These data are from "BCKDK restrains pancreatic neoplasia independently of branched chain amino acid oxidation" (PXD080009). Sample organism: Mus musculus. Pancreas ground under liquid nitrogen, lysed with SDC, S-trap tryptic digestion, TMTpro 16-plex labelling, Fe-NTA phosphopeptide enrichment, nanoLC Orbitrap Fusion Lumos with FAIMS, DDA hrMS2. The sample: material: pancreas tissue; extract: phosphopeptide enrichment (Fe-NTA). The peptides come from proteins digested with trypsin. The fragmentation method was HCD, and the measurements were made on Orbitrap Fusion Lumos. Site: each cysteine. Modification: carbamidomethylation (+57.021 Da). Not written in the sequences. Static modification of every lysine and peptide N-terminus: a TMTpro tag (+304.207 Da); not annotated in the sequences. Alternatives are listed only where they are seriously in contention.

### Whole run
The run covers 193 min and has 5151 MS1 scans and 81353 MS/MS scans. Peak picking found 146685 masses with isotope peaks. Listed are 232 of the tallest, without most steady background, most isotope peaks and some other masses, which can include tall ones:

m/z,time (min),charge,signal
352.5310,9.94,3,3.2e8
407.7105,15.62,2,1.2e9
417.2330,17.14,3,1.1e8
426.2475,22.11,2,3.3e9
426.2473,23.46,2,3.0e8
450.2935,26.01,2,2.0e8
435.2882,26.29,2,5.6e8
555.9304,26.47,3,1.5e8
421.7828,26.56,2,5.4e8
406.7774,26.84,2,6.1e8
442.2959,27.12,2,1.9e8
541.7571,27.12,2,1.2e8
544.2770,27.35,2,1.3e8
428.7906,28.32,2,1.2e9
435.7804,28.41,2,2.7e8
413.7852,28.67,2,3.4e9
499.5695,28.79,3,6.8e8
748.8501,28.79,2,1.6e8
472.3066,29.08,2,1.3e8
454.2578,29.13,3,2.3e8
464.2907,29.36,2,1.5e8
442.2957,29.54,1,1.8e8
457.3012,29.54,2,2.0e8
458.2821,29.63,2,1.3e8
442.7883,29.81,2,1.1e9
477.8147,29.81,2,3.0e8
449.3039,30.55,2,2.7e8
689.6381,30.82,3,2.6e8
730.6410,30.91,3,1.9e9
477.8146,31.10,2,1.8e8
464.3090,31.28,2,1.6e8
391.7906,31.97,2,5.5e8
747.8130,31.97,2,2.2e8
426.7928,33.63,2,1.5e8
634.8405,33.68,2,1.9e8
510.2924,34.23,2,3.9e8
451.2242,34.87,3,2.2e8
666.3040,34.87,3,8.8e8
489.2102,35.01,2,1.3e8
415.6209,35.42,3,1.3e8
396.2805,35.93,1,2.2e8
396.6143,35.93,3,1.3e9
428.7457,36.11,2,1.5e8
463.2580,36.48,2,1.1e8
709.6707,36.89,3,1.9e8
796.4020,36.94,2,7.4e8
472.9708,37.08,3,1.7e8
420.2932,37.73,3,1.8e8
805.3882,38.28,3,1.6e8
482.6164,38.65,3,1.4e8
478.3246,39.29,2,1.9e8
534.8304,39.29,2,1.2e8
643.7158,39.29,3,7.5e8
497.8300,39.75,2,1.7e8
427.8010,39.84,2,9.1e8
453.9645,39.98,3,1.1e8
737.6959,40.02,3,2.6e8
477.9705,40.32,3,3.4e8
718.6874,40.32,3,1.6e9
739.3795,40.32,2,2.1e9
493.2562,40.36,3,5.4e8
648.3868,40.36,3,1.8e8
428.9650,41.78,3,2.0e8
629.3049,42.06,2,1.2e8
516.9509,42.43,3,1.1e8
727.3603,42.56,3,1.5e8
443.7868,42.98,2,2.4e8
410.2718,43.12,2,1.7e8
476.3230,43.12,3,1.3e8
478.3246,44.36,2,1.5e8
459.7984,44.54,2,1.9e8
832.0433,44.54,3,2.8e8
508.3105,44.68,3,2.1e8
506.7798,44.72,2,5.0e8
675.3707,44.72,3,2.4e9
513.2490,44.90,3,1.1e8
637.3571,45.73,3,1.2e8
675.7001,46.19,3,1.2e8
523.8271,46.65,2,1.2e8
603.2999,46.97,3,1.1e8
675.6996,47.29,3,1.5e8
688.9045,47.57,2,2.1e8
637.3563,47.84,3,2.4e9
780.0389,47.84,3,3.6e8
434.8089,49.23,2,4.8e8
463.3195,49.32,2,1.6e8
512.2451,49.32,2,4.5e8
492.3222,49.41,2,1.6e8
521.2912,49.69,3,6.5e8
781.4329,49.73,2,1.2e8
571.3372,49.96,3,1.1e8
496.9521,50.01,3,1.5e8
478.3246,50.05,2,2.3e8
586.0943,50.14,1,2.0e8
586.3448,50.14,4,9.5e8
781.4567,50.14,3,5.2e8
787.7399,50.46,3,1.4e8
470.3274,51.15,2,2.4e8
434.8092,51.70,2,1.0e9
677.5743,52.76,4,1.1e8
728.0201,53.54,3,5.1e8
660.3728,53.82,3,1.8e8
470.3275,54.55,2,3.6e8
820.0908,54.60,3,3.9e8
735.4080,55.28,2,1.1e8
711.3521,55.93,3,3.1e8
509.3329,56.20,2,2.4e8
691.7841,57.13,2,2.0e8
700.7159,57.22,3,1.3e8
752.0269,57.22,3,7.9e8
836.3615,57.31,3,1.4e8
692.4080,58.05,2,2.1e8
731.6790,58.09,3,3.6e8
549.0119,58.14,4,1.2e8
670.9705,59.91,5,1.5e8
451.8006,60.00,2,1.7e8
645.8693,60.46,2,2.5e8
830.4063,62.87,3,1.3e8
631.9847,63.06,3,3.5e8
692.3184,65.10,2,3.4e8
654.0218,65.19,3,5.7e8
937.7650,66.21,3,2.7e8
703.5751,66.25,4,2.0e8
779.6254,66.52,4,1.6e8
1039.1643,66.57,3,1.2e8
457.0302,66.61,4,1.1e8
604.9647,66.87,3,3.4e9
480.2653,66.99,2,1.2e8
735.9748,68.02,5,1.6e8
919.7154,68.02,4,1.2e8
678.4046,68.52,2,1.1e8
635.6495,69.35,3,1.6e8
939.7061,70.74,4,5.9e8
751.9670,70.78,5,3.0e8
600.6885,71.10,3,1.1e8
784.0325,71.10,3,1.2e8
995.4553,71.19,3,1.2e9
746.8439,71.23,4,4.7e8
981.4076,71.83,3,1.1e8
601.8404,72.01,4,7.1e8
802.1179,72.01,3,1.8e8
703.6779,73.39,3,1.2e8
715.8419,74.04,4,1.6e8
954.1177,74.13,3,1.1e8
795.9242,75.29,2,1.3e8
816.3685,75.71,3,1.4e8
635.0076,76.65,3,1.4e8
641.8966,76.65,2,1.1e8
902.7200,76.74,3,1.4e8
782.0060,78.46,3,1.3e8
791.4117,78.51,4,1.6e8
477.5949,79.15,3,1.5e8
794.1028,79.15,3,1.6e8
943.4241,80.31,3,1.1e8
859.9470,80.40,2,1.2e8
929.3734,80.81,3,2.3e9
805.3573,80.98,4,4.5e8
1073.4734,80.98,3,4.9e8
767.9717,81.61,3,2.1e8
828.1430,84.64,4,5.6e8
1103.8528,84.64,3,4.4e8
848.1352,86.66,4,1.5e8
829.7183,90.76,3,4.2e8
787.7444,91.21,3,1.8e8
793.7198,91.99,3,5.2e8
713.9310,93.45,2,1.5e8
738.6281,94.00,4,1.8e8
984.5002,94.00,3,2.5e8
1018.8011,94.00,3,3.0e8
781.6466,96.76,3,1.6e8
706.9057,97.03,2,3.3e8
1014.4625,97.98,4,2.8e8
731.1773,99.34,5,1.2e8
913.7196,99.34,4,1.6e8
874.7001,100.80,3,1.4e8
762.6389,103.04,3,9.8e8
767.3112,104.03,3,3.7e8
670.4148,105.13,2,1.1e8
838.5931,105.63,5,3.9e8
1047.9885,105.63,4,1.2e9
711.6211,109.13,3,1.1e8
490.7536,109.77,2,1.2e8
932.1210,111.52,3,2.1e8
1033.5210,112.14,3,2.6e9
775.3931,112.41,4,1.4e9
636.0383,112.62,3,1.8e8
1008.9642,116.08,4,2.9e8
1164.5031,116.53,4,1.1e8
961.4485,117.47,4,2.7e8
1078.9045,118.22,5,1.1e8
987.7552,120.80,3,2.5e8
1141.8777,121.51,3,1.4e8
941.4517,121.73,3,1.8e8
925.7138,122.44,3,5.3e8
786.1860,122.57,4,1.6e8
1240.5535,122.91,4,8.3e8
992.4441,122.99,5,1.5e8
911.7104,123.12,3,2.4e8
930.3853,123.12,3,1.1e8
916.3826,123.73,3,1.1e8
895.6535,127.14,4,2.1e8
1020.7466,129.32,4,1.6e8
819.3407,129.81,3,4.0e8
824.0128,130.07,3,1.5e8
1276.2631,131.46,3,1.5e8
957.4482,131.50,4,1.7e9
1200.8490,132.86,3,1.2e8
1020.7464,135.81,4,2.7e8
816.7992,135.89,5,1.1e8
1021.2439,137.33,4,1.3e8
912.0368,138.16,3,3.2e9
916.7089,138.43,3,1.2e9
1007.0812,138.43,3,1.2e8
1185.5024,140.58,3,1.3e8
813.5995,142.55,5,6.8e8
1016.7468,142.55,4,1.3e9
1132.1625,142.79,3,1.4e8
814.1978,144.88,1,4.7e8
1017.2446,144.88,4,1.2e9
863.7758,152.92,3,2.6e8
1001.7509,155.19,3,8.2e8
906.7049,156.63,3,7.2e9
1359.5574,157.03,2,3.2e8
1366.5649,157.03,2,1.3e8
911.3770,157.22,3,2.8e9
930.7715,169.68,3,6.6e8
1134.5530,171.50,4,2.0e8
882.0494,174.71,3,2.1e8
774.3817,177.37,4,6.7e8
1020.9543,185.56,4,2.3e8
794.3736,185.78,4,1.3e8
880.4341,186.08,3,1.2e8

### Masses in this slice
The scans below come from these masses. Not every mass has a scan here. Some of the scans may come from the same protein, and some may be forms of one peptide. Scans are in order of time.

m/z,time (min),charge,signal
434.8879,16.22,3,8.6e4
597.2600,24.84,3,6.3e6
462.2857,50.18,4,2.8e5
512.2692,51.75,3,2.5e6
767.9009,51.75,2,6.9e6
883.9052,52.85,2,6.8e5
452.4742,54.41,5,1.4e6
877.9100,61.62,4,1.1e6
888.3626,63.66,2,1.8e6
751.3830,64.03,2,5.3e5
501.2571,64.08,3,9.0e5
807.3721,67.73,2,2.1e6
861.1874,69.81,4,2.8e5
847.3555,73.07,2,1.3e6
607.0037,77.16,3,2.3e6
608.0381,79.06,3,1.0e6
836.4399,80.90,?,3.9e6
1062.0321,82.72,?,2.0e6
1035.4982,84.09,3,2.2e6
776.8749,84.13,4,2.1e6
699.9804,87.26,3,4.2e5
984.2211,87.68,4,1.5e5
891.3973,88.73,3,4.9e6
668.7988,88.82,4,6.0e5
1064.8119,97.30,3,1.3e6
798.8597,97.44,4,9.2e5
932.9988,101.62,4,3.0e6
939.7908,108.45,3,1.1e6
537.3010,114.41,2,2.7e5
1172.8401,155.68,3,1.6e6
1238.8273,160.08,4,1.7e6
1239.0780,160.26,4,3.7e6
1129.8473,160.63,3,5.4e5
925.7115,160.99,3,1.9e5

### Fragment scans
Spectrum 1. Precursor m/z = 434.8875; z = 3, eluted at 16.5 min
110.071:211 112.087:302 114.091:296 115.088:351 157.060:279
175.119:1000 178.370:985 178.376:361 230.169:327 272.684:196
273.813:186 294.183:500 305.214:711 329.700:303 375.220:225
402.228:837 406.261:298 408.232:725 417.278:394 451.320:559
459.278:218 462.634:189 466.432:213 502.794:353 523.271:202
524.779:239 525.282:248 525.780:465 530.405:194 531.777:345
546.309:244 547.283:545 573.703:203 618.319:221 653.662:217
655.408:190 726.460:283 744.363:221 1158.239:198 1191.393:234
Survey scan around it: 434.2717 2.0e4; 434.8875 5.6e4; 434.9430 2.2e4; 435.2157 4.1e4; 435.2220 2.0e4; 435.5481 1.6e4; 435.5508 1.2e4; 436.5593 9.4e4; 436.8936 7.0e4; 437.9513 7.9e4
Ion assignments: no assignments
Top candidate: not identified

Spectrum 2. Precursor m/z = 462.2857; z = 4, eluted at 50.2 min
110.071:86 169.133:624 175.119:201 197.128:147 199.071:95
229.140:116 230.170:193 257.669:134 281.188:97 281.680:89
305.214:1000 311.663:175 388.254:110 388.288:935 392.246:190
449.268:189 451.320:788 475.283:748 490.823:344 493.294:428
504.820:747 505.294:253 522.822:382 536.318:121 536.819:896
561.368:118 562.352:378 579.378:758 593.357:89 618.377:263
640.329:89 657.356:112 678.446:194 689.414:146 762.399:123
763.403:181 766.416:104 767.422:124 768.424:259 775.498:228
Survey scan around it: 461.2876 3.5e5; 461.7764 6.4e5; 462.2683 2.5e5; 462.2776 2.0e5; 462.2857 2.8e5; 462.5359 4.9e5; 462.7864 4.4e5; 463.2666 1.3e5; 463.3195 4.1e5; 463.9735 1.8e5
Ion assignments: no assignments
Top candidate: unassigned

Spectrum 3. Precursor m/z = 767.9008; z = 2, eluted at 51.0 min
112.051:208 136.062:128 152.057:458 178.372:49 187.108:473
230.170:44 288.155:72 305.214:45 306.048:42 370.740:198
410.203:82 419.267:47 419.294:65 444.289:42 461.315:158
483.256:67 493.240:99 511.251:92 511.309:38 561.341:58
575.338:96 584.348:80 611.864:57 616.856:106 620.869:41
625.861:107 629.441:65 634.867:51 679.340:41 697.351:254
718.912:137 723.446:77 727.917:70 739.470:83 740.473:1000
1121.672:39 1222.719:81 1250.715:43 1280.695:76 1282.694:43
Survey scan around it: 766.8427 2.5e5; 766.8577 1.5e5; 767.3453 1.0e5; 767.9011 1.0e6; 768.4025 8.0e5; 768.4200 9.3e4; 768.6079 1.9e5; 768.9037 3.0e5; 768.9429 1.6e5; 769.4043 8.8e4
Ion assignments: 187.108 is y2+ | 288.155 is y3+ | 697.351 is y7+ | 461.315 is b1+ | 679.340 is y7-H2O+ | 740.473 is b4-H3PO4+ | 419.267 is b5-H3PO4++ | 511.309 is b7-H3PO4++ | 575.338 is b8-H3PO4++ | 1250.715 is b9-H3PO4+ | 625.861 is b9-H3PO4++ | 629.441 is a3+ | 718.912 is prec-H3PO4++ | 410.203 is internal PPSQ | 511.251 is internal PPSQT | 305.214 is cleaved tag
Top candidate: RPVT[Phospho]PPSQTPA
Probability correct: 0.80
Alternative assignments: n/a

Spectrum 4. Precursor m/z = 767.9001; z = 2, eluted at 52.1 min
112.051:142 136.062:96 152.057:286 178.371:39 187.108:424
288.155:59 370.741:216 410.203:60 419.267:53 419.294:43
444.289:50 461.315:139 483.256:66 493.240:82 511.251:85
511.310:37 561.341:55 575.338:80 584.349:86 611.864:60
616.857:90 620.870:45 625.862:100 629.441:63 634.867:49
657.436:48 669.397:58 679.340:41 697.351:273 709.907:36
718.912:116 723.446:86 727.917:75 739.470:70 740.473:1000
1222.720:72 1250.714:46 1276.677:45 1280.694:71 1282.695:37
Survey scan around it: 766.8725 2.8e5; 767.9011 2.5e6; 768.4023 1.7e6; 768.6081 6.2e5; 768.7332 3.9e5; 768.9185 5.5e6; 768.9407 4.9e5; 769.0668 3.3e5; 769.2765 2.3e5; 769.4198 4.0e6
Ion assignments: 187.108 is y2+ | 288.155 is y3+ | 697.351 is y7+ | 461.315 is b1+ | 657.436 is b3+ | 679.340 is y7-H2O+ | 740.473 is b4-H3PO4+ | 419.267 is b5-H3PO4++ | 511.310 is b7-H3PO4++ | 575.338 is b8-H3PO4++ | 1250.714 is b9-H3PO4+ | 625.862 is b9-H3PO4++ | 629.441 is a3+ | 718.912 is prec-H3PO4++ | 410.203 is internal PPSQ | 511.251 is internal PPSQT
Top candidate: RPVT[Phospho]PPSQTPA
Probability correct: 0.99
Alternative assignments: n/a

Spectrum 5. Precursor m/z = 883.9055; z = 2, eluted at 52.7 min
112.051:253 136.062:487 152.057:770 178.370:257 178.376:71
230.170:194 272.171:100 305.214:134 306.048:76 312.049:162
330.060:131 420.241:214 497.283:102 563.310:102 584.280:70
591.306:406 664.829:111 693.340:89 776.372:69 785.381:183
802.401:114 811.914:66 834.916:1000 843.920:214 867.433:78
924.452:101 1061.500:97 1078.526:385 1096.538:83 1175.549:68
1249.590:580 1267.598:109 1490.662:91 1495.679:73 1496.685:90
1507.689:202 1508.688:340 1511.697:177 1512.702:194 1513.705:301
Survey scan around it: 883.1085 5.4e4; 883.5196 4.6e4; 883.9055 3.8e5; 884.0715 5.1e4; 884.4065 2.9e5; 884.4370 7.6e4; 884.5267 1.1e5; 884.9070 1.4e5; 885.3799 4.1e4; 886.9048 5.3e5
Ion assignments: 420.241 is b1+ | 591.306 is b3+ | 802.401 is b6+ | 664.829 is b11++ | 693.340 is b12++ | 497.283 is y5-H3PO4+ | 867.433 is y9-H3PO4+ | 924.452 is y10-H3PO4+ | 1078.526 is y12-H3PO4+ | 1249.590 is y14-H3PO4+ | 785.381 is b6-NH3+ | 776.372 is b14-H3PO4++ | 563.310 is a3+ | 834.916 is prec-H3PO4++ | 584.280 is internal PGSERG | 305.214 is cleaved tag
Top candidate: DGNPGGPGSERGPS[Phospho]V
Probability correct: 0.99
Alternative assignments: n/a

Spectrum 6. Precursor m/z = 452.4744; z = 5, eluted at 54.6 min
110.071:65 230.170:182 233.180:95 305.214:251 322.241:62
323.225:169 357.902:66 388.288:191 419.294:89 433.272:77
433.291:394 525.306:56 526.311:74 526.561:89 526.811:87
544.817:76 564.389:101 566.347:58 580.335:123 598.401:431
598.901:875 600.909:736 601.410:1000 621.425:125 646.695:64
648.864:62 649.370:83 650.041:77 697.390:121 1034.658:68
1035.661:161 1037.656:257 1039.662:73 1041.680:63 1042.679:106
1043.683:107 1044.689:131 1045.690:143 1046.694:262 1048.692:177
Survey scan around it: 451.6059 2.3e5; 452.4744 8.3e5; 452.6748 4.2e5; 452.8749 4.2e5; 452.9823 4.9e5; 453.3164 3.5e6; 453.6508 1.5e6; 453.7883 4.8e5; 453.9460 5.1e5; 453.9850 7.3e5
Ion assignments: no assignments
Top candidate: no confident match

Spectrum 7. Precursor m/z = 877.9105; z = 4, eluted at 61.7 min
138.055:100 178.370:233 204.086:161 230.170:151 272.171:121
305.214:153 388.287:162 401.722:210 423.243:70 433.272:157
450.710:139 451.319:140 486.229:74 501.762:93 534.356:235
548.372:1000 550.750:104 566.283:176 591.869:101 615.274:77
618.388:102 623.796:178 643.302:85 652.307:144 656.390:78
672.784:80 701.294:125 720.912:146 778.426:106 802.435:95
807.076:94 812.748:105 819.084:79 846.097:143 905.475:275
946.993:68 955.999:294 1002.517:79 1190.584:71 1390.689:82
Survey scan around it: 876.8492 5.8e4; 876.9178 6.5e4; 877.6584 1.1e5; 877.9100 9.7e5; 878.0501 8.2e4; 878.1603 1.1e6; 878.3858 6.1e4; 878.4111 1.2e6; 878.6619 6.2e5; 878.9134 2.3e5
Ion assignments: no assignments
Top candidate: unidentified

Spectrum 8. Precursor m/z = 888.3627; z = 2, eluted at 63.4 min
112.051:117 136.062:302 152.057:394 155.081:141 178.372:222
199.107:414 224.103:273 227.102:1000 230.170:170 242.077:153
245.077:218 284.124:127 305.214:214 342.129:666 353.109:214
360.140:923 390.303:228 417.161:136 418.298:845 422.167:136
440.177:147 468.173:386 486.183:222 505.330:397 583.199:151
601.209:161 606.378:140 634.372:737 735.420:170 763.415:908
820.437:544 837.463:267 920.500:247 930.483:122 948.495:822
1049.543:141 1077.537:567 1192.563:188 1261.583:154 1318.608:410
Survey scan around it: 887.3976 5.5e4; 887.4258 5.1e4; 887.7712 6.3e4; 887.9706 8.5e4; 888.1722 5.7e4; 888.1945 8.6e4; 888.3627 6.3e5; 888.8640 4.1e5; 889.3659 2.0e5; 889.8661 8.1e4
Ion assignments: 360.140 is y3+ | 417.161 is y4+ | 418.298 is b1+ | 505.330 is b2+ | 634.372 is b3+ | 763.415 is b4+ | 820.437 is b5+ | 948.495 is b6+ | 1077.537 is b7+ | 1192.563 is b8+ | 245.077 is y2-H2O+ | 342.129 is y3-H2O+ | 486.183 is y5-H3PO4+ | 601.209 is y6-H3PO4+ | 930.483 is b6-H2O+ | 1261.583 is b9-H3PO4+ | 1318.608 is b10-H3PO4+ | 390.303 is a1+ | 606.378 is a3+ | 735.420 is a4+ | 920.500 is a6+ | 1049.543 is a7+ | 155.081 is internal GP | 199.107 is internal PE-CO | 227.102 is internal PE | 284.124 is internal GPE | 305.214 is cleaved tag
Top candidate: LSEEGQEDS[Phospho]GPED
Probability correct: 0.99
Alternative assignments: n/a

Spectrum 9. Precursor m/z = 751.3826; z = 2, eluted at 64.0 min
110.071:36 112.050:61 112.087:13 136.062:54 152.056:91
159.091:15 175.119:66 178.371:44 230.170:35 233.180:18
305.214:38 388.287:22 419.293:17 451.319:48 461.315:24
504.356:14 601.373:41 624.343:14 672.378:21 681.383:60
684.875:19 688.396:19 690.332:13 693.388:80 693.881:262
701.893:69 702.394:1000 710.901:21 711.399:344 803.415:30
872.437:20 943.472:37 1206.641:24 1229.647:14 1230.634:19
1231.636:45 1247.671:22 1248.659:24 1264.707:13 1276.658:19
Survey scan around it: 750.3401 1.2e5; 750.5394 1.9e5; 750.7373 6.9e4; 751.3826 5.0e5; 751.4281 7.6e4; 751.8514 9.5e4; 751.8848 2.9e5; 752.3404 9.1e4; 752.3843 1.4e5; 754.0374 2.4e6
Ion assignments: 175.119 is y1+ | 690.332 is y6+ | 803.415 is y7+ | 461.315 is b1+ | 872.437 is y8-H3PO4+ | 943.472 is y9-H3PO4+ | 601.373 is b3-H3PO4+ | 1229.647 is b9-H3PO4+ | 504.356 is a2+ | 702.394 is prec-H3PO4++ | 112.087 is immonium R-NH3 | 159.091 is immonium W | 305.214 is cleaved tag
Top candidate: RAS[Phospho]LASGNWR
Probability correct: 0.99
Alternative assignments: n/a

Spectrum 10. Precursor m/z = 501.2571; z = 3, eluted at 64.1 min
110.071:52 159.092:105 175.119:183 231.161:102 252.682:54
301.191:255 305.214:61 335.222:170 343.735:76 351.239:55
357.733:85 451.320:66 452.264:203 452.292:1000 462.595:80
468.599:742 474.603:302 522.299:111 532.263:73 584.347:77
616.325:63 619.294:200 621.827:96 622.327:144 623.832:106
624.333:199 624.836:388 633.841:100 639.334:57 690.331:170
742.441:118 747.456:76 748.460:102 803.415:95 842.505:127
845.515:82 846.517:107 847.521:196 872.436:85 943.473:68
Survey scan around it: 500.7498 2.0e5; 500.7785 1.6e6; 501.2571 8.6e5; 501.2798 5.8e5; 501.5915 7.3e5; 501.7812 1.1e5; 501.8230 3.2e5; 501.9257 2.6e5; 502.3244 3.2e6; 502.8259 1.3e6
The same neutral mass as scan 9, in a different charge state and at about the same time. Shared peaks include scan 9's y1+, y6+ and y7+.
Ion assignments: 175.119 is y1+ | 532.263 is y4+ | 619.294 is y5+ | 690.331 is y6+ | 803.415 is y7+ | 231.161 is b1++ | 872.436 is y8-H3PO4+ | 943.473 is y9-H3PO4+ | 301.191 is b3-H3PO4++ | 357.733 is b4-H3PO4++ | 522.299 is b8-H3PO4++ | 468.599 is prec-H3PO4+++ | 159.092 is immonium W | 305.214 is cleaved tag
Top candidate: RAS[Phospho]LASGNWR
Probability correct: 0.99
Alternative assignments: n/a

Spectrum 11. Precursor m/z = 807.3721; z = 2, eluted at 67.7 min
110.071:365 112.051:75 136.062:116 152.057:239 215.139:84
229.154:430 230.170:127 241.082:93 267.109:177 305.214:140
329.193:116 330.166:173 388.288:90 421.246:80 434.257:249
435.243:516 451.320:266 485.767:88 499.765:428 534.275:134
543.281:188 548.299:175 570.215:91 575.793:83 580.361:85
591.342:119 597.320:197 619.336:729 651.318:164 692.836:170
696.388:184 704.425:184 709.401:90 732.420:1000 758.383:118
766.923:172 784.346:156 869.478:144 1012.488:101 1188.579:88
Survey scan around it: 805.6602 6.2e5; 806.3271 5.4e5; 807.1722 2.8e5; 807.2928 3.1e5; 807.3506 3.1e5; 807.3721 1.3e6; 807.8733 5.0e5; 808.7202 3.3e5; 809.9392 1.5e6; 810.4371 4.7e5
Ion assignments: 434.257 is b1+ | 548.299 is b2+ | 619.336 is b3+ | 732.420 is b4+ | 869.478 is b5+ | 435.243 is b5++ | 499.765 is b6++ | 543.281 is b7++ | 651.318 is b9++ | 215.139 is y2-H3PO4+ | 330.166 is y3-H3PO4+ | 784.346 is y7-H3PO4+ | 534.275 is b7-H2O++ | 692.836 is b10-H3PO4++ | 591.342 is a3+ | 704.425 is a4+ | 758.383 is prec-H3PO4++ | 267.109 is internal HE | 110.071 is immonium H | 305.214 is cleaved tag
Top candidate: ENAIHESTDT[Phospho]L
Probability correct: 0.85
Alternative assignments: ENAIHES[Phospho]TDTL (0.10)

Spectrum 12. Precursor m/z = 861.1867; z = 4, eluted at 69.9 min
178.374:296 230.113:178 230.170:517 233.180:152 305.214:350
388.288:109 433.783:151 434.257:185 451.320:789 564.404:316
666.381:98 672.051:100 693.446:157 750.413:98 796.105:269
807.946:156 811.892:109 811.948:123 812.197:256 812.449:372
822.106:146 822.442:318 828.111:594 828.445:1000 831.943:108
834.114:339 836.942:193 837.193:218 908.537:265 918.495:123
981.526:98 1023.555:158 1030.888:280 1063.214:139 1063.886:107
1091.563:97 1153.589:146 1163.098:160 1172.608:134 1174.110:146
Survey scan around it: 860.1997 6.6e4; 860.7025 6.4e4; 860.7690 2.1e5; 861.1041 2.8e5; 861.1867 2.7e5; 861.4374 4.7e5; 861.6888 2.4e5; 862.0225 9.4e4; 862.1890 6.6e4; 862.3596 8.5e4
Ion assignments: 451.320 is y1+ | 564.404 is y2+ | 693.446 is y3+ | 908.537 is y5+ | 1023.555 is y6+ | 434.257 is b1+ | 433.783 is b2++ | 305.214 is cleaved tag
Top candidate: EKPNS[Phospho]GGTKS[Phospho]DSASDSQEIK
Probability correct: 0.15
Alternative assignments: EKPNS[Phospho]GGTKSDS[Phospho]ASDSQEIK (0.15); EKPNSGGTKS[Phospho]DS[Phospho]ASDSQEIK (0.10); EKPNS[Phospho]GGTKSDSAS[Phospho]DSQEIK (0.10)

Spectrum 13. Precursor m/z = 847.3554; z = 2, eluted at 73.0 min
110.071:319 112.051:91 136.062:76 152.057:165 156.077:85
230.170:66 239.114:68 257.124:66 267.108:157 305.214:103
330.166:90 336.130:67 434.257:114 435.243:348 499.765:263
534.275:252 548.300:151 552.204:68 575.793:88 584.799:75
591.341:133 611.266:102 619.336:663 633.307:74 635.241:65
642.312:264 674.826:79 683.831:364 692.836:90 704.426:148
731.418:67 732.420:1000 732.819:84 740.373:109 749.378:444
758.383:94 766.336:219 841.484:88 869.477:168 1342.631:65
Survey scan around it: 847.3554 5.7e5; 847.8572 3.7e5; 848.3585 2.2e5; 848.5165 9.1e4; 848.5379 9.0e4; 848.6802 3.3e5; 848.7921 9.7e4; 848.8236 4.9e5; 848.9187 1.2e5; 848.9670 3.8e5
Compared with scan 11, the neutral mass is about 79.97 Da heavier. Recurring here: scan 11's b1+, b2+, b3+, b4+, b5+, b5++ and b6++.
Ion assignments: 434.257 is b1+ | 548.300 is b2+ | 619.336 is b3+ | 732.420 is b4+ | 869.477 is b5+ | 435.243 is b5++ | 499.765 is b6++ | 330.166 is y3-H3PO4+ | 534.275 is b7-H3PO4++ | 584.799 is b8-H3PO4++ | 642.312 is b9-H3PO4++ | 732.819 is b10-H3PO4++ | 591.341 is a3+ | 704.426 is a4+ | 841.484 is a5+ | 239.114 is internal HE-CO | 267.108 is internal HE | 110.071 is immonium H | 305.214 is cleaved tag
Top candidate: ENAIHES[Phospho]TDT[Phospho]L
Probability correct: 0.95
Alternative assignments: n/a

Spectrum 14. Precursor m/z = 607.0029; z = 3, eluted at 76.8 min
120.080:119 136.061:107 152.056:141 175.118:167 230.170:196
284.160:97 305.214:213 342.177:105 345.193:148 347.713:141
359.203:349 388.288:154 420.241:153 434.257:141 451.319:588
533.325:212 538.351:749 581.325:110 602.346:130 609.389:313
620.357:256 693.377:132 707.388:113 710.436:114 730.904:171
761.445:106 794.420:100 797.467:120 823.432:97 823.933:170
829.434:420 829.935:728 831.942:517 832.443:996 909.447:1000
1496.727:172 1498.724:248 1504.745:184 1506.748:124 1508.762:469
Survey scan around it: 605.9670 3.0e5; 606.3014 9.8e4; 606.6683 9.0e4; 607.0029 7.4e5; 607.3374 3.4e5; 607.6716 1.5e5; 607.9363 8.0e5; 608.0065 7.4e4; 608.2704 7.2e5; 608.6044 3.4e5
Ion assignments: 451.319 is y1+ | 538.351 is y2+ | 609.389 is y3+ | 710.436 is y4+ | 797.467 is y5+ | 420.241 is b1+ | 533.325 is b2+ | 620.357 is b3+ | 707.388 is b4+ | 794.420 is b5+ | 909.447 is b6+ | 602.346 is b3-H2O+ | 305.214 is cleaved tag
Top candidate: DLSSSDLSTASK
Probability correct: 0.99
Alternative assignments: n/a

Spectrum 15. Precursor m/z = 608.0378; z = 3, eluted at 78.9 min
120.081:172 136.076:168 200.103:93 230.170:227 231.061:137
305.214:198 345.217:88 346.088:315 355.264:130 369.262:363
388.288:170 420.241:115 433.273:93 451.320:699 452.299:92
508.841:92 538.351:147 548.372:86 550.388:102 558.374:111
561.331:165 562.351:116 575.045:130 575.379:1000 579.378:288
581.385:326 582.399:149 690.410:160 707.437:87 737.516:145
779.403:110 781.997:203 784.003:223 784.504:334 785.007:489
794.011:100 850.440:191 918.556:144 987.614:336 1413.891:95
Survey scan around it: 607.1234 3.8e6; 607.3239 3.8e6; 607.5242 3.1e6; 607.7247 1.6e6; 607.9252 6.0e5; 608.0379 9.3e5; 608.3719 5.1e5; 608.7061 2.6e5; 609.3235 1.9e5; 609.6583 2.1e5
Ion assignments: 451.320 is y1+ | 538.351 is y2+ | 737.516 is b1+ | 369.262 is b1++ | 987.614 is y7-H3PO4+ | 452.299 is b3-H3PO4++ | 508.841 is b4-H3PO4++ | 558.374 is b5-H3PO4++ | 575.379 is prec-H3PO4+++ | 305.214 is cleaved tag
Top candidate: KPS[Phospho]LVASK
Probability correct: 0.85
Alternative assignments: n/a

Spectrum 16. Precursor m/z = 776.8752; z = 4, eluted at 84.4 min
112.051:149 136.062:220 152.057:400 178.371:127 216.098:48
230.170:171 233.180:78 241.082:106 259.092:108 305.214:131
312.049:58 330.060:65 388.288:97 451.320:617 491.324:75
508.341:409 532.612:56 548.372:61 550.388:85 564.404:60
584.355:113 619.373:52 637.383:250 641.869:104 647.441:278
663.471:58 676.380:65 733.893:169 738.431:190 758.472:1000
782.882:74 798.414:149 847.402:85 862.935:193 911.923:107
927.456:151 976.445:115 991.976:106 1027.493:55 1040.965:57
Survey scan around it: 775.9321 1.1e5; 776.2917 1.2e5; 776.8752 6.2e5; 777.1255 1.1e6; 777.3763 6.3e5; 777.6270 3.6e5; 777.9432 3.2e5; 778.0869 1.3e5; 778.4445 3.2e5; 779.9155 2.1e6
Ion assignments: 451.320 is y1+ | 508.341 is y2+ | 637.383 is y3+ | 738.431 is y4+ | 491.324 is b3++ | 584.355 is b5++ | 641.869 is b6++ | 782.882 is b8++ | 847.402 is b9++ | 911.923 is b10++ | 976.445 is b11++ | 1040.965 is b12++ | 619.373 is y3-H2O+ | 676.380 is b7-H3PO4++ | 733.893 is b8-H3PO4++ | 798.414 is b9-H3PO4++ | 862.935 is b10-H3PO4++ | 927.456 is b11-H3PO4++ | 991.976 is b12-H3PO4++ | 1027.493 is b13-H3PO4++ | 216.098 is internal NT | 241.082 is internal EE-H2O | 259.092 is internal EE | 305.214 is cleaved tag
Top candidate: KMLGEDS[Phospho]DEEEEANTTEGK
Probability correct: 0.99
Alternative assignments: n/a

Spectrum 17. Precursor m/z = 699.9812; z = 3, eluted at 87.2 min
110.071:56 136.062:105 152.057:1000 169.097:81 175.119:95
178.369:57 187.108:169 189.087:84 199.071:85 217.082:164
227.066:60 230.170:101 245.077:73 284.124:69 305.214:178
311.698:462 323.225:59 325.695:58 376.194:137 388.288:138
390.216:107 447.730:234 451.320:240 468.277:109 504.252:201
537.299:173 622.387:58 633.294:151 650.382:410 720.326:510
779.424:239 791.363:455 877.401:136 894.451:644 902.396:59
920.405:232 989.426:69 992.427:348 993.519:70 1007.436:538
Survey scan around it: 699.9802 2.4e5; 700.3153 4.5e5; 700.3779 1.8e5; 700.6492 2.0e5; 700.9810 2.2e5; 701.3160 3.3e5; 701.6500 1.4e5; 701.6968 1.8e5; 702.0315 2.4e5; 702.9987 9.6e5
Ion assignments: 175.119 is y1+ | 376.194 is y3+ | 504.252 is y4+ | 633.294 is y5+ | 720.326 is y6+ | 791.363 is y7+ | 920.405 is y8+ | 1007.436 is y9+ | 468.277 is b1+ | 877.401 is b4+ | 992.427 is b5+ | 902.396 is y8-H2O+ | 989.426 is y9-H2O+ | 537.299 is b2-H3PO4+ | 650.382 is b3-H3PO4+ | 779.424 is b4-H3PO4+ | 894.451 is b5-H3PO4+ | 993.519 is b6-H3PO4+ | 169.097 is internal VS-H2O | 187.108 is internal VS | 189.087 is internal SE-CO | 199.071 is internal SE-H2O | 217.082 is internal SE | 227.066 is internal ED-H2O | 245.077 is internal ED | 305.214 is cleaved tag
Top candidate: YS[Phospho]LEDVSEASEQSNR
Probability correct: 0.99
Alternative assignments: n/a

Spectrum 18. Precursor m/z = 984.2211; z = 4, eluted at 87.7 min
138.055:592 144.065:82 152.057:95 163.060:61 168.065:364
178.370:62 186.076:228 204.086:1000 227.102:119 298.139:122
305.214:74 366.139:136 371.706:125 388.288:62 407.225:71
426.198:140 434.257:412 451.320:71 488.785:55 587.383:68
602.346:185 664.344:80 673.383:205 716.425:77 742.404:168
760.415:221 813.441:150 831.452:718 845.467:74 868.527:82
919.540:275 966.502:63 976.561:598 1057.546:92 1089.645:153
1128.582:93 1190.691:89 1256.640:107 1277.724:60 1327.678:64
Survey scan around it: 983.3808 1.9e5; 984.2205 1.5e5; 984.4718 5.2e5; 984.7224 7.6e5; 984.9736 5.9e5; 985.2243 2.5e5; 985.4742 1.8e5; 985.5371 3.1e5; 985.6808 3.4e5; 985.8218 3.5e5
Ion assignments: 602.346 is y5+ | 673.383 is y6+ | 1057.546 is b6+ | 1128.582 is b7+ | 1256.640 is b8+ | 305.214 is cleaved tag
Top candidate: DPRDWT[Dehydrated]AQFMEAADEALDALDAAAAEAEARAEAR
Probability correct: 0.25
Alternative assignments: DPRD[Dehydrated]WTAQFMEAADEALDALDAAAAEAEARAEAR (0.05); D[Dehydrated]PRDWTAQFMEAADEALDALDAAAAEAEARAEAR (0.05)

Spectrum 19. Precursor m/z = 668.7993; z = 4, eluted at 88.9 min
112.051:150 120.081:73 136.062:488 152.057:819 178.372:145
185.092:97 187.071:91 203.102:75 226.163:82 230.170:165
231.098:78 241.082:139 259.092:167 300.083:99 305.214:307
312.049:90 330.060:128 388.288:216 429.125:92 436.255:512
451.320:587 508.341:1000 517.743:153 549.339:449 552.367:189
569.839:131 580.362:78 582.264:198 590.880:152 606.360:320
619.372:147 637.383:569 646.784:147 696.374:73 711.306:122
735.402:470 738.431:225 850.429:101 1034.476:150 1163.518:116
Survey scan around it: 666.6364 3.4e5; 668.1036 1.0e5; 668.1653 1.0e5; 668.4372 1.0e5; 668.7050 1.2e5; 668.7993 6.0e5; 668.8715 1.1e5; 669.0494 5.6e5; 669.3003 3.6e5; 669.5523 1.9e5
Relative to scan 16, the neutral mass is about 432.30 Da lighter. Shared peaks include that scan's y1+, y2+, y3+ and y4+.
Ion assignments: 451.320 is y1+ | 226.163 is y1++ | 508.341 is y2+ | 637.383 is y3+ | 738.431 is y4+ | 436.255 is b1+ | 549.339 is b2+ | 606.360 is b3+ | 735.402 is b4+ | 850.429 is b5+ | 619.372 is y3-H2O+ | 1034.476 is b7-H3PO4+ | 1163.518 is b8-H3PO4+ | 185.092 is internal TT-H2O | 187.071 is internal GE | 203.102 is internal TT | 231.098 is internal TE | 241.082 is internal EE-H2O | 259.092 is internal EE | 305.214 is cleaved tag
Top candidate: MLGEDS[Phospho]DEEEEANTTEGK
Probability correct: 0.99
Alternative assignments: n/a

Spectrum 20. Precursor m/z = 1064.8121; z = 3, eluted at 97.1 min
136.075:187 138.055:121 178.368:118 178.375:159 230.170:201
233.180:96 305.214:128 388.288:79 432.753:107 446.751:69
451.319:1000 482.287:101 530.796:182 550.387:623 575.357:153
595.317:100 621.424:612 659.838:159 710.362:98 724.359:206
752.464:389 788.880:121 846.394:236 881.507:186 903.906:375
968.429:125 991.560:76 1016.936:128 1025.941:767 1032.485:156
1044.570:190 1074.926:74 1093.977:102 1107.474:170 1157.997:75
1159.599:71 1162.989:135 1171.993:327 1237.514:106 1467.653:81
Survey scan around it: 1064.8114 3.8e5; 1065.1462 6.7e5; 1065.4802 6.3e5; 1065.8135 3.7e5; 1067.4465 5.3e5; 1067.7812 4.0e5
Ion assignments: 451.319 is y1+ | 550.387 is y2+ | 621.424 is y3+ | 752.464 is y4+ | 881.507 is y5+ | 1044.570 is y6+ | 1159.599 is y7+ | 575.357 is b2+ | 446.751 is b5++ | 991.560 is b6+ | 1074.926 is b15++ | 530.796 is b7-H3PO4++ | 595.317 is b8-H3PO4++ | 659.838 is b9-H3PO4++ | 724.359 is b10-H3PO4++ | 788.880 is b11-H3PO4++ | 846.394 is b12-H3PO4++ | 903.906 is b13-H3PO4++ | 968.429 is b14-H3PO4++ | 1025.941 is b15-H3PO4++ | 1107.474 is b16-H3PO4++ | 1171.993 is b17-H3PO4++ | 1237.514 is b18-H3PO4++ | 136.075 is immonium Y | 305.214 is cleaved tag
Top candidate: NRPGYVS[Phospho]EEEEDDEDYEMAVK
Probability correct: 0.99
Alternative assignments: n/a

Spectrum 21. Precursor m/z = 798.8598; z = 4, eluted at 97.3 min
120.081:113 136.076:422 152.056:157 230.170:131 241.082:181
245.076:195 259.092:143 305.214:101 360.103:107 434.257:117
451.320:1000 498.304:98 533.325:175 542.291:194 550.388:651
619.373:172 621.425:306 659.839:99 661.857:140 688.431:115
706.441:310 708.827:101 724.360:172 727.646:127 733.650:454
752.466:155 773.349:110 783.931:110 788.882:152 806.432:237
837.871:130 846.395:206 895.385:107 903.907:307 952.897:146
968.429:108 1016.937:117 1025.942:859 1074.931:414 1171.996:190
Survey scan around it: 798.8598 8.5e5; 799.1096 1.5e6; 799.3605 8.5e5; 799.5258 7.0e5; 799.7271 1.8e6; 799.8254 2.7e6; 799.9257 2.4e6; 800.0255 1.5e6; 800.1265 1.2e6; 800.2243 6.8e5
Same neutral mass as scan 20, at another charge and at about the same time. Recurring here: scan 20's b15++, y1+, y2+, y3+ and y4+.
Ion assignments: 451.320 is y1+ | 550.388 is y2+ | 621.425 is y3+ | 752.466 is y4+ | 708.827 is b9++ | 773.349 is b10++ | 837.871 is b11++ | 895.385 is b12++ | 952.897 is b13++ | 1074.931 is b15++ | 659.839 is b9-H3PO4++ | 724.360 is b10-H3PO4++ | 788.882 is b11-H3PO4++ | 846.395 is b12-H3PO4++ | 903.907 is b13-H3PO4++ | 968.429 is b14-H3PO4++ | 1025.942 is b15-H3PO4++ | 1171.996 is b17-H3PO4++ | 241.082 is internal EE-H2O | 245.076 is internal ED | 259.092 is internal EE | 360.103 is internal EDD | 136.076 is immonium Y | 305.214 is cleaved tag
Top candidate: NRPGYVS[Phospho]EEEEDDEDYEMAVK
Probability correct: 0.99
Alternative assignments: n/a

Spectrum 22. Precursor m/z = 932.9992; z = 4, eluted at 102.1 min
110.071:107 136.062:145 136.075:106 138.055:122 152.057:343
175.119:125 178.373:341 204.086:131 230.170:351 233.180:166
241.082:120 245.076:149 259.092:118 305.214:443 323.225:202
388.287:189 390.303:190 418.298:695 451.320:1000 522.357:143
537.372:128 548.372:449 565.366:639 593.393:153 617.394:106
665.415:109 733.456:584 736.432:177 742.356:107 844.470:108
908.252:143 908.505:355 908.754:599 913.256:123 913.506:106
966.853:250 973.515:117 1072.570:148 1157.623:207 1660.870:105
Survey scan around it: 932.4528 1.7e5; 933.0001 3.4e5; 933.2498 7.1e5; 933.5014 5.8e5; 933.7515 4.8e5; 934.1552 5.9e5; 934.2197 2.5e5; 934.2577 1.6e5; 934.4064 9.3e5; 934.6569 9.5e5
Ion assignments: 451.320 is y1+ | 522.357 is y2+ | 593.393 is y3+ | 736.432 is y8++ | 844.470 is y10++ | 973.515 is y12++ | 418.298 is b1+ | 565.366 is b2+ | 733.456 is b4+ | 390.303 is a1+ | 537.372 is a2+ | 908.505 is prec-H3PO4++++ | 241.082 is internal EE-H2O | 259.092 is internal EE | 305.214 is cleaved tag | 908.754 is prec-H3PO4++++ iso1
Top candidate: LFPAPPEKS[Phospho]QEETDSTKEEAAK
Probability correct: 0.90
Alternative assignments: n/a

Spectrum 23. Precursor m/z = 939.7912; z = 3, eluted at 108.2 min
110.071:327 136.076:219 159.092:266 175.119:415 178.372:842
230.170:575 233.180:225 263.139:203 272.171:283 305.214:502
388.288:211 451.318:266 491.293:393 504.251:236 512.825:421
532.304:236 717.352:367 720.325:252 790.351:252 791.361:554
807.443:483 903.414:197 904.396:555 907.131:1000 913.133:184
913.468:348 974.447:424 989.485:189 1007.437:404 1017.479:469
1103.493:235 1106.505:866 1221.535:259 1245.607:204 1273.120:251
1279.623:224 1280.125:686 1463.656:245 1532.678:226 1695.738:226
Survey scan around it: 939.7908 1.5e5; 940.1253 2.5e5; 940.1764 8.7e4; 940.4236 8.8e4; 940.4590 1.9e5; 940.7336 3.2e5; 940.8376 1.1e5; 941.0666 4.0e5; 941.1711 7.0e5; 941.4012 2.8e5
Against scan 17, this peptide measures about 719.43 Da heavier. Recurring here: that scan's y1+, y4+, y6+, y7+ and y9+.
Ion assignments: 175.119 is y1+ | 504.251 is y4+ | 720.325 is y6+ | 791.361 is y7+ | 1007.437 is y9+ | 1106.505 is y10+ | 1221.535 is y11+ | 1463.656 is y13+ | 491.293 is b1+ | 512.825 is b3++ | 1532.678 is y14-H3PO4+ | 1695.738 is y15-H3PO4+ | 807.443 is b8-H3PO4++ | 907.131 is prec-H3PO4+++ | 136.076 is immonium Y | 159.092 is immonium W | 305.214 is cleaved tag
Top candidate: WTKYS[Phospho]LEDVSEASEQSNR
Probability correct: 0.99
Alternative assignments: n/a

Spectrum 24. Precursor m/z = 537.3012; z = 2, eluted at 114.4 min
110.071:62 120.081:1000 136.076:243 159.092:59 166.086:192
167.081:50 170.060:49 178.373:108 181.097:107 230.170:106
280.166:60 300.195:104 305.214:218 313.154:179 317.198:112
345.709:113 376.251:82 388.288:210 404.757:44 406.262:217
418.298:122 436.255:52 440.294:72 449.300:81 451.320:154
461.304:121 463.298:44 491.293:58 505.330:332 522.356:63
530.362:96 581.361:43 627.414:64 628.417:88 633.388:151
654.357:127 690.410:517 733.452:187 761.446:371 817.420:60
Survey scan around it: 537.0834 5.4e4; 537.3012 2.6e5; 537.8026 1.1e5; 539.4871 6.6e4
Ion assignments: 166.086 is y1+ | 313.154 is y2+ | 406.262 is b1+ | 505.330 is b2+ | 633.388 is b3+ | 690.410 is b4+ | 761.446 is b5+ | 733.452 is a5+ | 120.081 is immonium F | 305.214 is cleaved tag
Top candidate: TVQGAFF
Probability correct: 0.99
Alternative assignments: n/a

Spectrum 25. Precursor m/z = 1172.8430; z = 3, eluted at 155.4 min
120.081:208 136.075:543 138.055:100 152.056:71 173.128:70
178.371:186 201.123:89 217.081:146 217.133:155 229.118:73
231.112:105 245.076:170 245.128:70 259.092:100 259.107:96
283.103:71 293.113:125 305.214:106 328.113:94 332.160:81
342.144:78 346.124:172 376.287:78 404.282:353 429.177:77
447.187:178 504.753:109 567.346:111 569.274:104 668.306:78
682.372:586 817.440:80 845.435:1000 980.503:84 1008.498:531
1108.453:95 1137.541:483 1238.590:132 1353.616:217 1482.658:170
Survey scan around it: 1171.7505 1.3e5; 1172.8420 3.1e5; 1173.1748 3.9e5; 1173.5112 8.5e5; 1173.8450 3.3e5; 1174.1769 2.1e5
Ion assignments: 1108.453 is y11+ | 404.282 is b1+ | 567.346 is b2+ | 682.372 is b3+ | 845.435 is b4+ | 1008.498 is b5+ | 1137.541 is b6+ | 1238.590 is b7+ | 1353.616 is b8+ | 1482.658 is b9+ | 376.287 is a1+ | 817.440 is a4+ | 980.503 is a5+ | 173.128 is internal TV-CO | 201.123 is internal TV | 217.081 is internal TD | 217.133 is internal PF-CO | 229.118 is internal VE | 245.076 is internal DE | 245.128 is internal PF | 259.092 is internal EE | 293.113 is internal YE | 328.113 is internal ETD-H2O | 332.160 is internal PFS | 346.124 is internal ETD | 447.187 is internal PFSD | 120.081 is immonium F | 136.075 is immonium Y | 305.214 is cleaved tag
Top candidate: VYDYYETDEFTVEEYSAPFSDGSEQGNA
Probability correct: 0.90
Alternative assignments: n/a

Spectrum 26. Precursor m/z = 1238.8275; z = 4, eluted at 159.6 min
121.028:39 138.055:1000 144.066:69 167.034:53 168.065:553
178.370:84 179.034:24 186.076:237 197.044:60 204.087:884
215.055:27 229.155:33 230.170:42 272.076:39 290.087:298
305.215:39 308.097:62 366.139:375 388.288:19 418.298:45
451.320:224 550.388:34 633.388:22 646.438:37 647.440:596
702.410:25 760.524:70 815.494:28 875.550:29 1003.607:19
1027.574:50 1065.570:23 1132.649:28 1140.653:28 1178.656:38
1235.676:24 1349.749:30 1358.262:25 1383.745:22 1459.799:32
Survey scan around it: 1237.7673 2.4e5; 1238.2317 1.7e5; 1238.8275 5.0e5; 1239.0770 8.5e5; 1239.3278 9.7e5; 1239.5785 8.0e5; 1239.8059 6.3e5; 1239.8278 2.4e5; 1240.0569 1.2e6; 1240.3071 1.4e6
Ion assignments: 451.320 is y1+ | 550.388 is y2+ | 647.440 is y3+ | 760.524 is y4+ | 875.550 is y5+ | 1003.607 is y6+ | 1132.649 is y7+ | 418.298 is b1+ | 633.388 is b3+ | 138.055 is HexNAc fragment oxonium | 144.066 is HexNAc fragment oxonium | 168.065 is HexNAc-2H2O oxonium | 186.076 is HexNAc-H2O oxonium | 204.087 is HexNAc oxonium | 290.087 is NeuGc-H2O oxonium | 308.097 is NeuGc oxonium | 366.139 is HexHexNAc oxonium | 1358.262 is Y0++ | 1459.799 is Y1++ | 305.215 is cleaved tag
Top candidate: LTN[Glycan:HexNAc4Hex5NeuGc2]QTLGFSFAVEQDIPVK
Probability correct: 0.90
Alternative assignments: n/a

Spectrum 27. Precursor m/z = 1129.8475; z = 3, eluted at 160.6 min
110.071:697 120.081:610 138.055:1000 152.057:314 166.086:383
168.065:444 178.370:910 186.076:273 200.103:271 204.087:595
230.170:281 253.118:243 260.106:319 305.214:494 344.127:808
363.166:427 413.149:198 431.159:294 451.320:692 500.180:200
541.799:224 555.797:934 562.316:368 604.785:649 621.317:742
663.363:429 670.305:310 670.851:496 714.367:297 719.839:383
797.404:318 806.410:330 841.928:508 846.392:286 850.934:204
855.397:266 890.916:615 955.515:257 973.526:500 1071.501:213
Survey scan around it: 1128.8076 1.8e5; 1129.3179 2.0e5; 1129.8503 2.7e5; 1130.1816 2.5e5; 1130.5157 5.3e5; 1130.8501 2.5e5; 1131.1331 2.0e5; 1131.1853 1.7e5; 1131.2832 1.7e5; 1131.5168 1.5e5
Ion assignments: 166.086 is y1+ | 253.118 is y2+ | 1071.501 is b7+ | 604.785 is b8++ | 670.305 is b9++ | 719.839 is b10++ | 363.166 is y3-H2O+ | 562.316 is b3-H2O+ | 663.363 is b4-H3PO4+ | 973.526 is b7-H3PO4+ | 555.797 is b8-H3PO4++ | 621.317 is b9-H3PO4++ | 670.851 is b10-H3PO4++ | 714.367 is b11-H3PO4++ | 855.397 is b13-H2O++ | 850.934 is b14-H3PO4++ | 890.916 is b14-H2O++ | 200.103 is internal AQ | 260.106 is internal MQ | 344.127 is internal PMD | 431.159 is internal PMDS | 110.071 is immonium H | 120.081 is immonium F | 305.214 is cleaved tag
Top candidate: STST[Phospho]PNVHMVSTTAPMDSSLMQFTAQSF
Probability correct: 0.30
Alternative assignments: S[Phospho]TSTPNVHMVSTTAPMDSSLMQFTAQSF (0.30); STS[Phospho]TPNVHMVSTTAPMDSSLMQFTAQSF (0.25); ST[Phospho]STPNVHMVSTTAPMDSSLMQFTAQSF (0.05)

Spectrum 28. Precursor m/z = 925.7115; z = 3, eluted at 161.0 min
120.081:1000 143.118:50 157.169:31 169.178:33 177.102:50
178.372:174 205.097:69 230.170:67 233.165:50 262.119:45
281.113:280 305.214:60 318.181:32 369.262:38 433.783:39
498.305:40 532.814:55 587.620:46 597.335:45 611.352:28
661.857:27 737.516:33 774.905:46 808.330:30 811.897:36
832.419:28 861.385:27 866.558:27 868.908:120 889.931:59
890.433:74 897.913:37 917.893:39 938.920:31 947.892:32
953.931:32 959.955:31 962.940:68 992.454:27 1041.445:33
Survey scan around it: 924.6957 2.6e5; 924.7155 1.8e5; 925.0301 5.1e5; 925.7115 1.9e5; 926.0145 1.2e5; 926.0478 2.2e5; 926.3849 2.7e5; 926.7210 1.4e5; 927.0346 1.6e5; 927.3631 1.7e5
Ion assignments: no assignments
Top candidate: unidentified

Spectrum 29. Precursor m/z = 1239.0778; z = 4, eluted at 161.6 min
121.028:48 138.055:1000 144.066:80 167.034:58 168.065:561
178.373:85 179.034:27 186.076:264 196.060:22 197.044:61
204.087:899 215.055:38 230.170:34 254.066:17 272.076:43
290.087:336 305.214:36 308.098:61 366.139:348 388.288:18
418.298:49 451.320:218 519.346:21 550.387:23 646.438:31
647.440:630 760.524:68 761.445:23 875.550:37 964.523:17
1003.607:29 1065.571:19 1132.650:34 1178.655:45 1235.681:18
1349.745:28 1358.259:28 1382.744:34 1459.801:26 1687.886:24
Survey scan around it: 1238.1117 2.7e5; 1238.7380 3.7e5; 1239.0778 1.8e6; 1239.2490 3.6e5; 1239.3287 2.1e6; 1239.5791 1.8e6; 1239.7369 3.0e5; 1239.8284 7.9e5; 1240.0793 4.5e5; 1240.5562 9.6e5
Ion assignments: 451.320 is y1+ | 550.387 is y2+ | 647.440 is y3+ | 760.524 is y4+ | 875.550 is y5+ | 1003.607 is y6+ | 1132.650 is y7+ | 418.298 is b1+ | 519.346 is b2+ | 761.445 is b4+ | 138.055 is HexNAc fragment oxonium | 144.066 is HexNAc fragment oxonium | 168.065 is HexNAc-2H2O oxonium | 186.076 is HexNAc-H2O oxonium | 204.087 is HexNAc oxonium | 290.087 is NeuGc-H2O oxonium | 308.098 is NeuGc oxonium | 366.139 is HexHexNAc oxonium | 1358.259 is Y0++ | 1459.801 is Y1++ | 305.214 is cleaved tag
Top candidate: LTN[Glycan:HexNAc4Hex5NeuGc2]QTLGFSFAVEQDIPVK at M+1
Probability correct: 0.90
Alternative assignments: n/a

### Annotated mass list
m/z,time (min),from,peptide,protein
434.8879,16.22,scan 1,not assigned,-
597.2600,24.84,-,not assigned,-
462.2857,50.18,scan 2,not assigned,-
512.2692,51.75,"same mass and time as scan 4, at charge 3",RPVT[Phospho]PPSQTPA,Tssc4
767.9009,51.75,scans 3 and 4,RPVT[Phospho]PPSQTPA,Tssc4
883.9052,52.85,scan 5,DGNPGGPGSERGPS[Phospho]V,Tssc4
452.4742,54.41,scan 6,not assigned,-
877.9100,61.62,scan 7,not assigned,-
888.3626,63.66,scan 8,LSEEGQEDS[Phospho]GPED,Tssc4
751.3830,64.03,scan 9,RAS[Phospho]LASGNWR,Maged1
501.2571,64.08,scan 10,RAS[Phospho]LASGNWR,Maged1
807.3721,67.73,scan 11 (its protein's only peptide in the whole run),ENAIHESTDT[Phospho]L (site uncertain),P2ry14 (rests on one peptide)
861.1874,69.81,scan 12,EKPNS[Phospho]GGTKS[Phospho]DSASDSQEIK (only a guess),"Nmt2, if the peptide is right"
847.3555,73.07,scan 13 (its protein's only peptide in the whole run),ENAIHES[Phospho]TDT[Phospho]L,P2ry14 (rests on one peptide)
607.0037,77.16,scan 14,DLSSSDLSTASK,Pzp
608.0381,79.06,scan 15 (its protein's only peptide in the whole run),KPS[Phospho]LVASK,Arpp19 (rests on one peptide)
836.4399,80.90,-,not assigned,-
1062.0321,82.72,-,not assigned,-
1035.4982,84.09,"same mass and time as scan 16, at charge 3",KMLGEDS[Phospho]DEEEEANTTEGK,Slc4a1ap
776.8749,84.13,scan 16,KMLGEDS[Phospho]DEEEEANTTEGK,Slc4a1ap
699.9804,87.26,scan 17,YS[Phospho]LEDVSEASEQSNR,Tssc4
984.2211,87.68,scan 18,DPRDWT[Dehydrated]AQFMEAADEALDALDAAAAEAEARAEAR (only a guess),"Maged1, if the peptide is right"
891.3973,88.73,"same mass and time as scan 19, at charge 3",MLGEDS[Phospho]DEEEEANTTEGK,Slc4a1ap
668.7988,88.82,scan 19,MLGEDS[Phospho]DEEEEANTTEGK,Slc4a1ap
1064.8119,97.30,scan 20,NRPGYVS[Phospho]EEEEDDEDYEMAVK,Ranbp2
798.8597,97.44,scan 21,NRPGYVS[Phospho]EEEEDDEDYEMAVK,Ranbp2
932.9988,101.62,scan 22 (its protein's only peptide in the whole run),LFPAPPEKS[Phospho]QEETDSTKEEAAK,Scg3 (rests on one peptide)
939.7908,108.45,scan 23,WTKYS[Phospho]LEDVSEASEQSNR,Tssc4
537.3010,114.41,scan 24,TVQGAFF,Pzp
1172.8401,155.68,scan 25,VYDYYETDEFTVEEYSAPFSDGSEQGNA,Pzp
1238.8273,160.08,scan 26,LTN[Glycan:HexNAc4Hex5NeuGc2]QTLGFSFAVEQDIPVK,Pzp
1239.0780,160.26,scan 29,LTN[Glycan:HexNAc4Hex5NeuGc2]QTLGFSFAVEQDIPVK at M+1,Pzp
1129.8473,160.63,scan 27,STST[Phospho]PNVHMVSTTAPMDSSLMQFTAQSF (site uncertain),Araf
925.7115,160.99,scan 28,not assigned,-

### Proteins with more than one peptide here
- Scans 4, 5, 8, 17 and 23: 5 peptides of U5 small nuclear ribonucleoprotein TSSC4 (Tssc4, Q9JHE7). These scans cover residues 49-61, 121-131, 159-176 and 303-317 of its 317 residues. Scan 3 may belong here too.
- Scans 14, 24, 25, 26 and 29: 4 peptides of Pregnancy zone protein (Pzp, Q61838). These scans cover residues 625-631, 1240-1251, 1441-1459 and 1468-1495 of its 1495 residues.
- Scans 16 and 19: 2 peptides of Solute carrier family 4 (anion exchanger), member 1, adaptor protein (Slc4a1ap, E9PX68). These scans cover residues 252-270 of its 744 residues.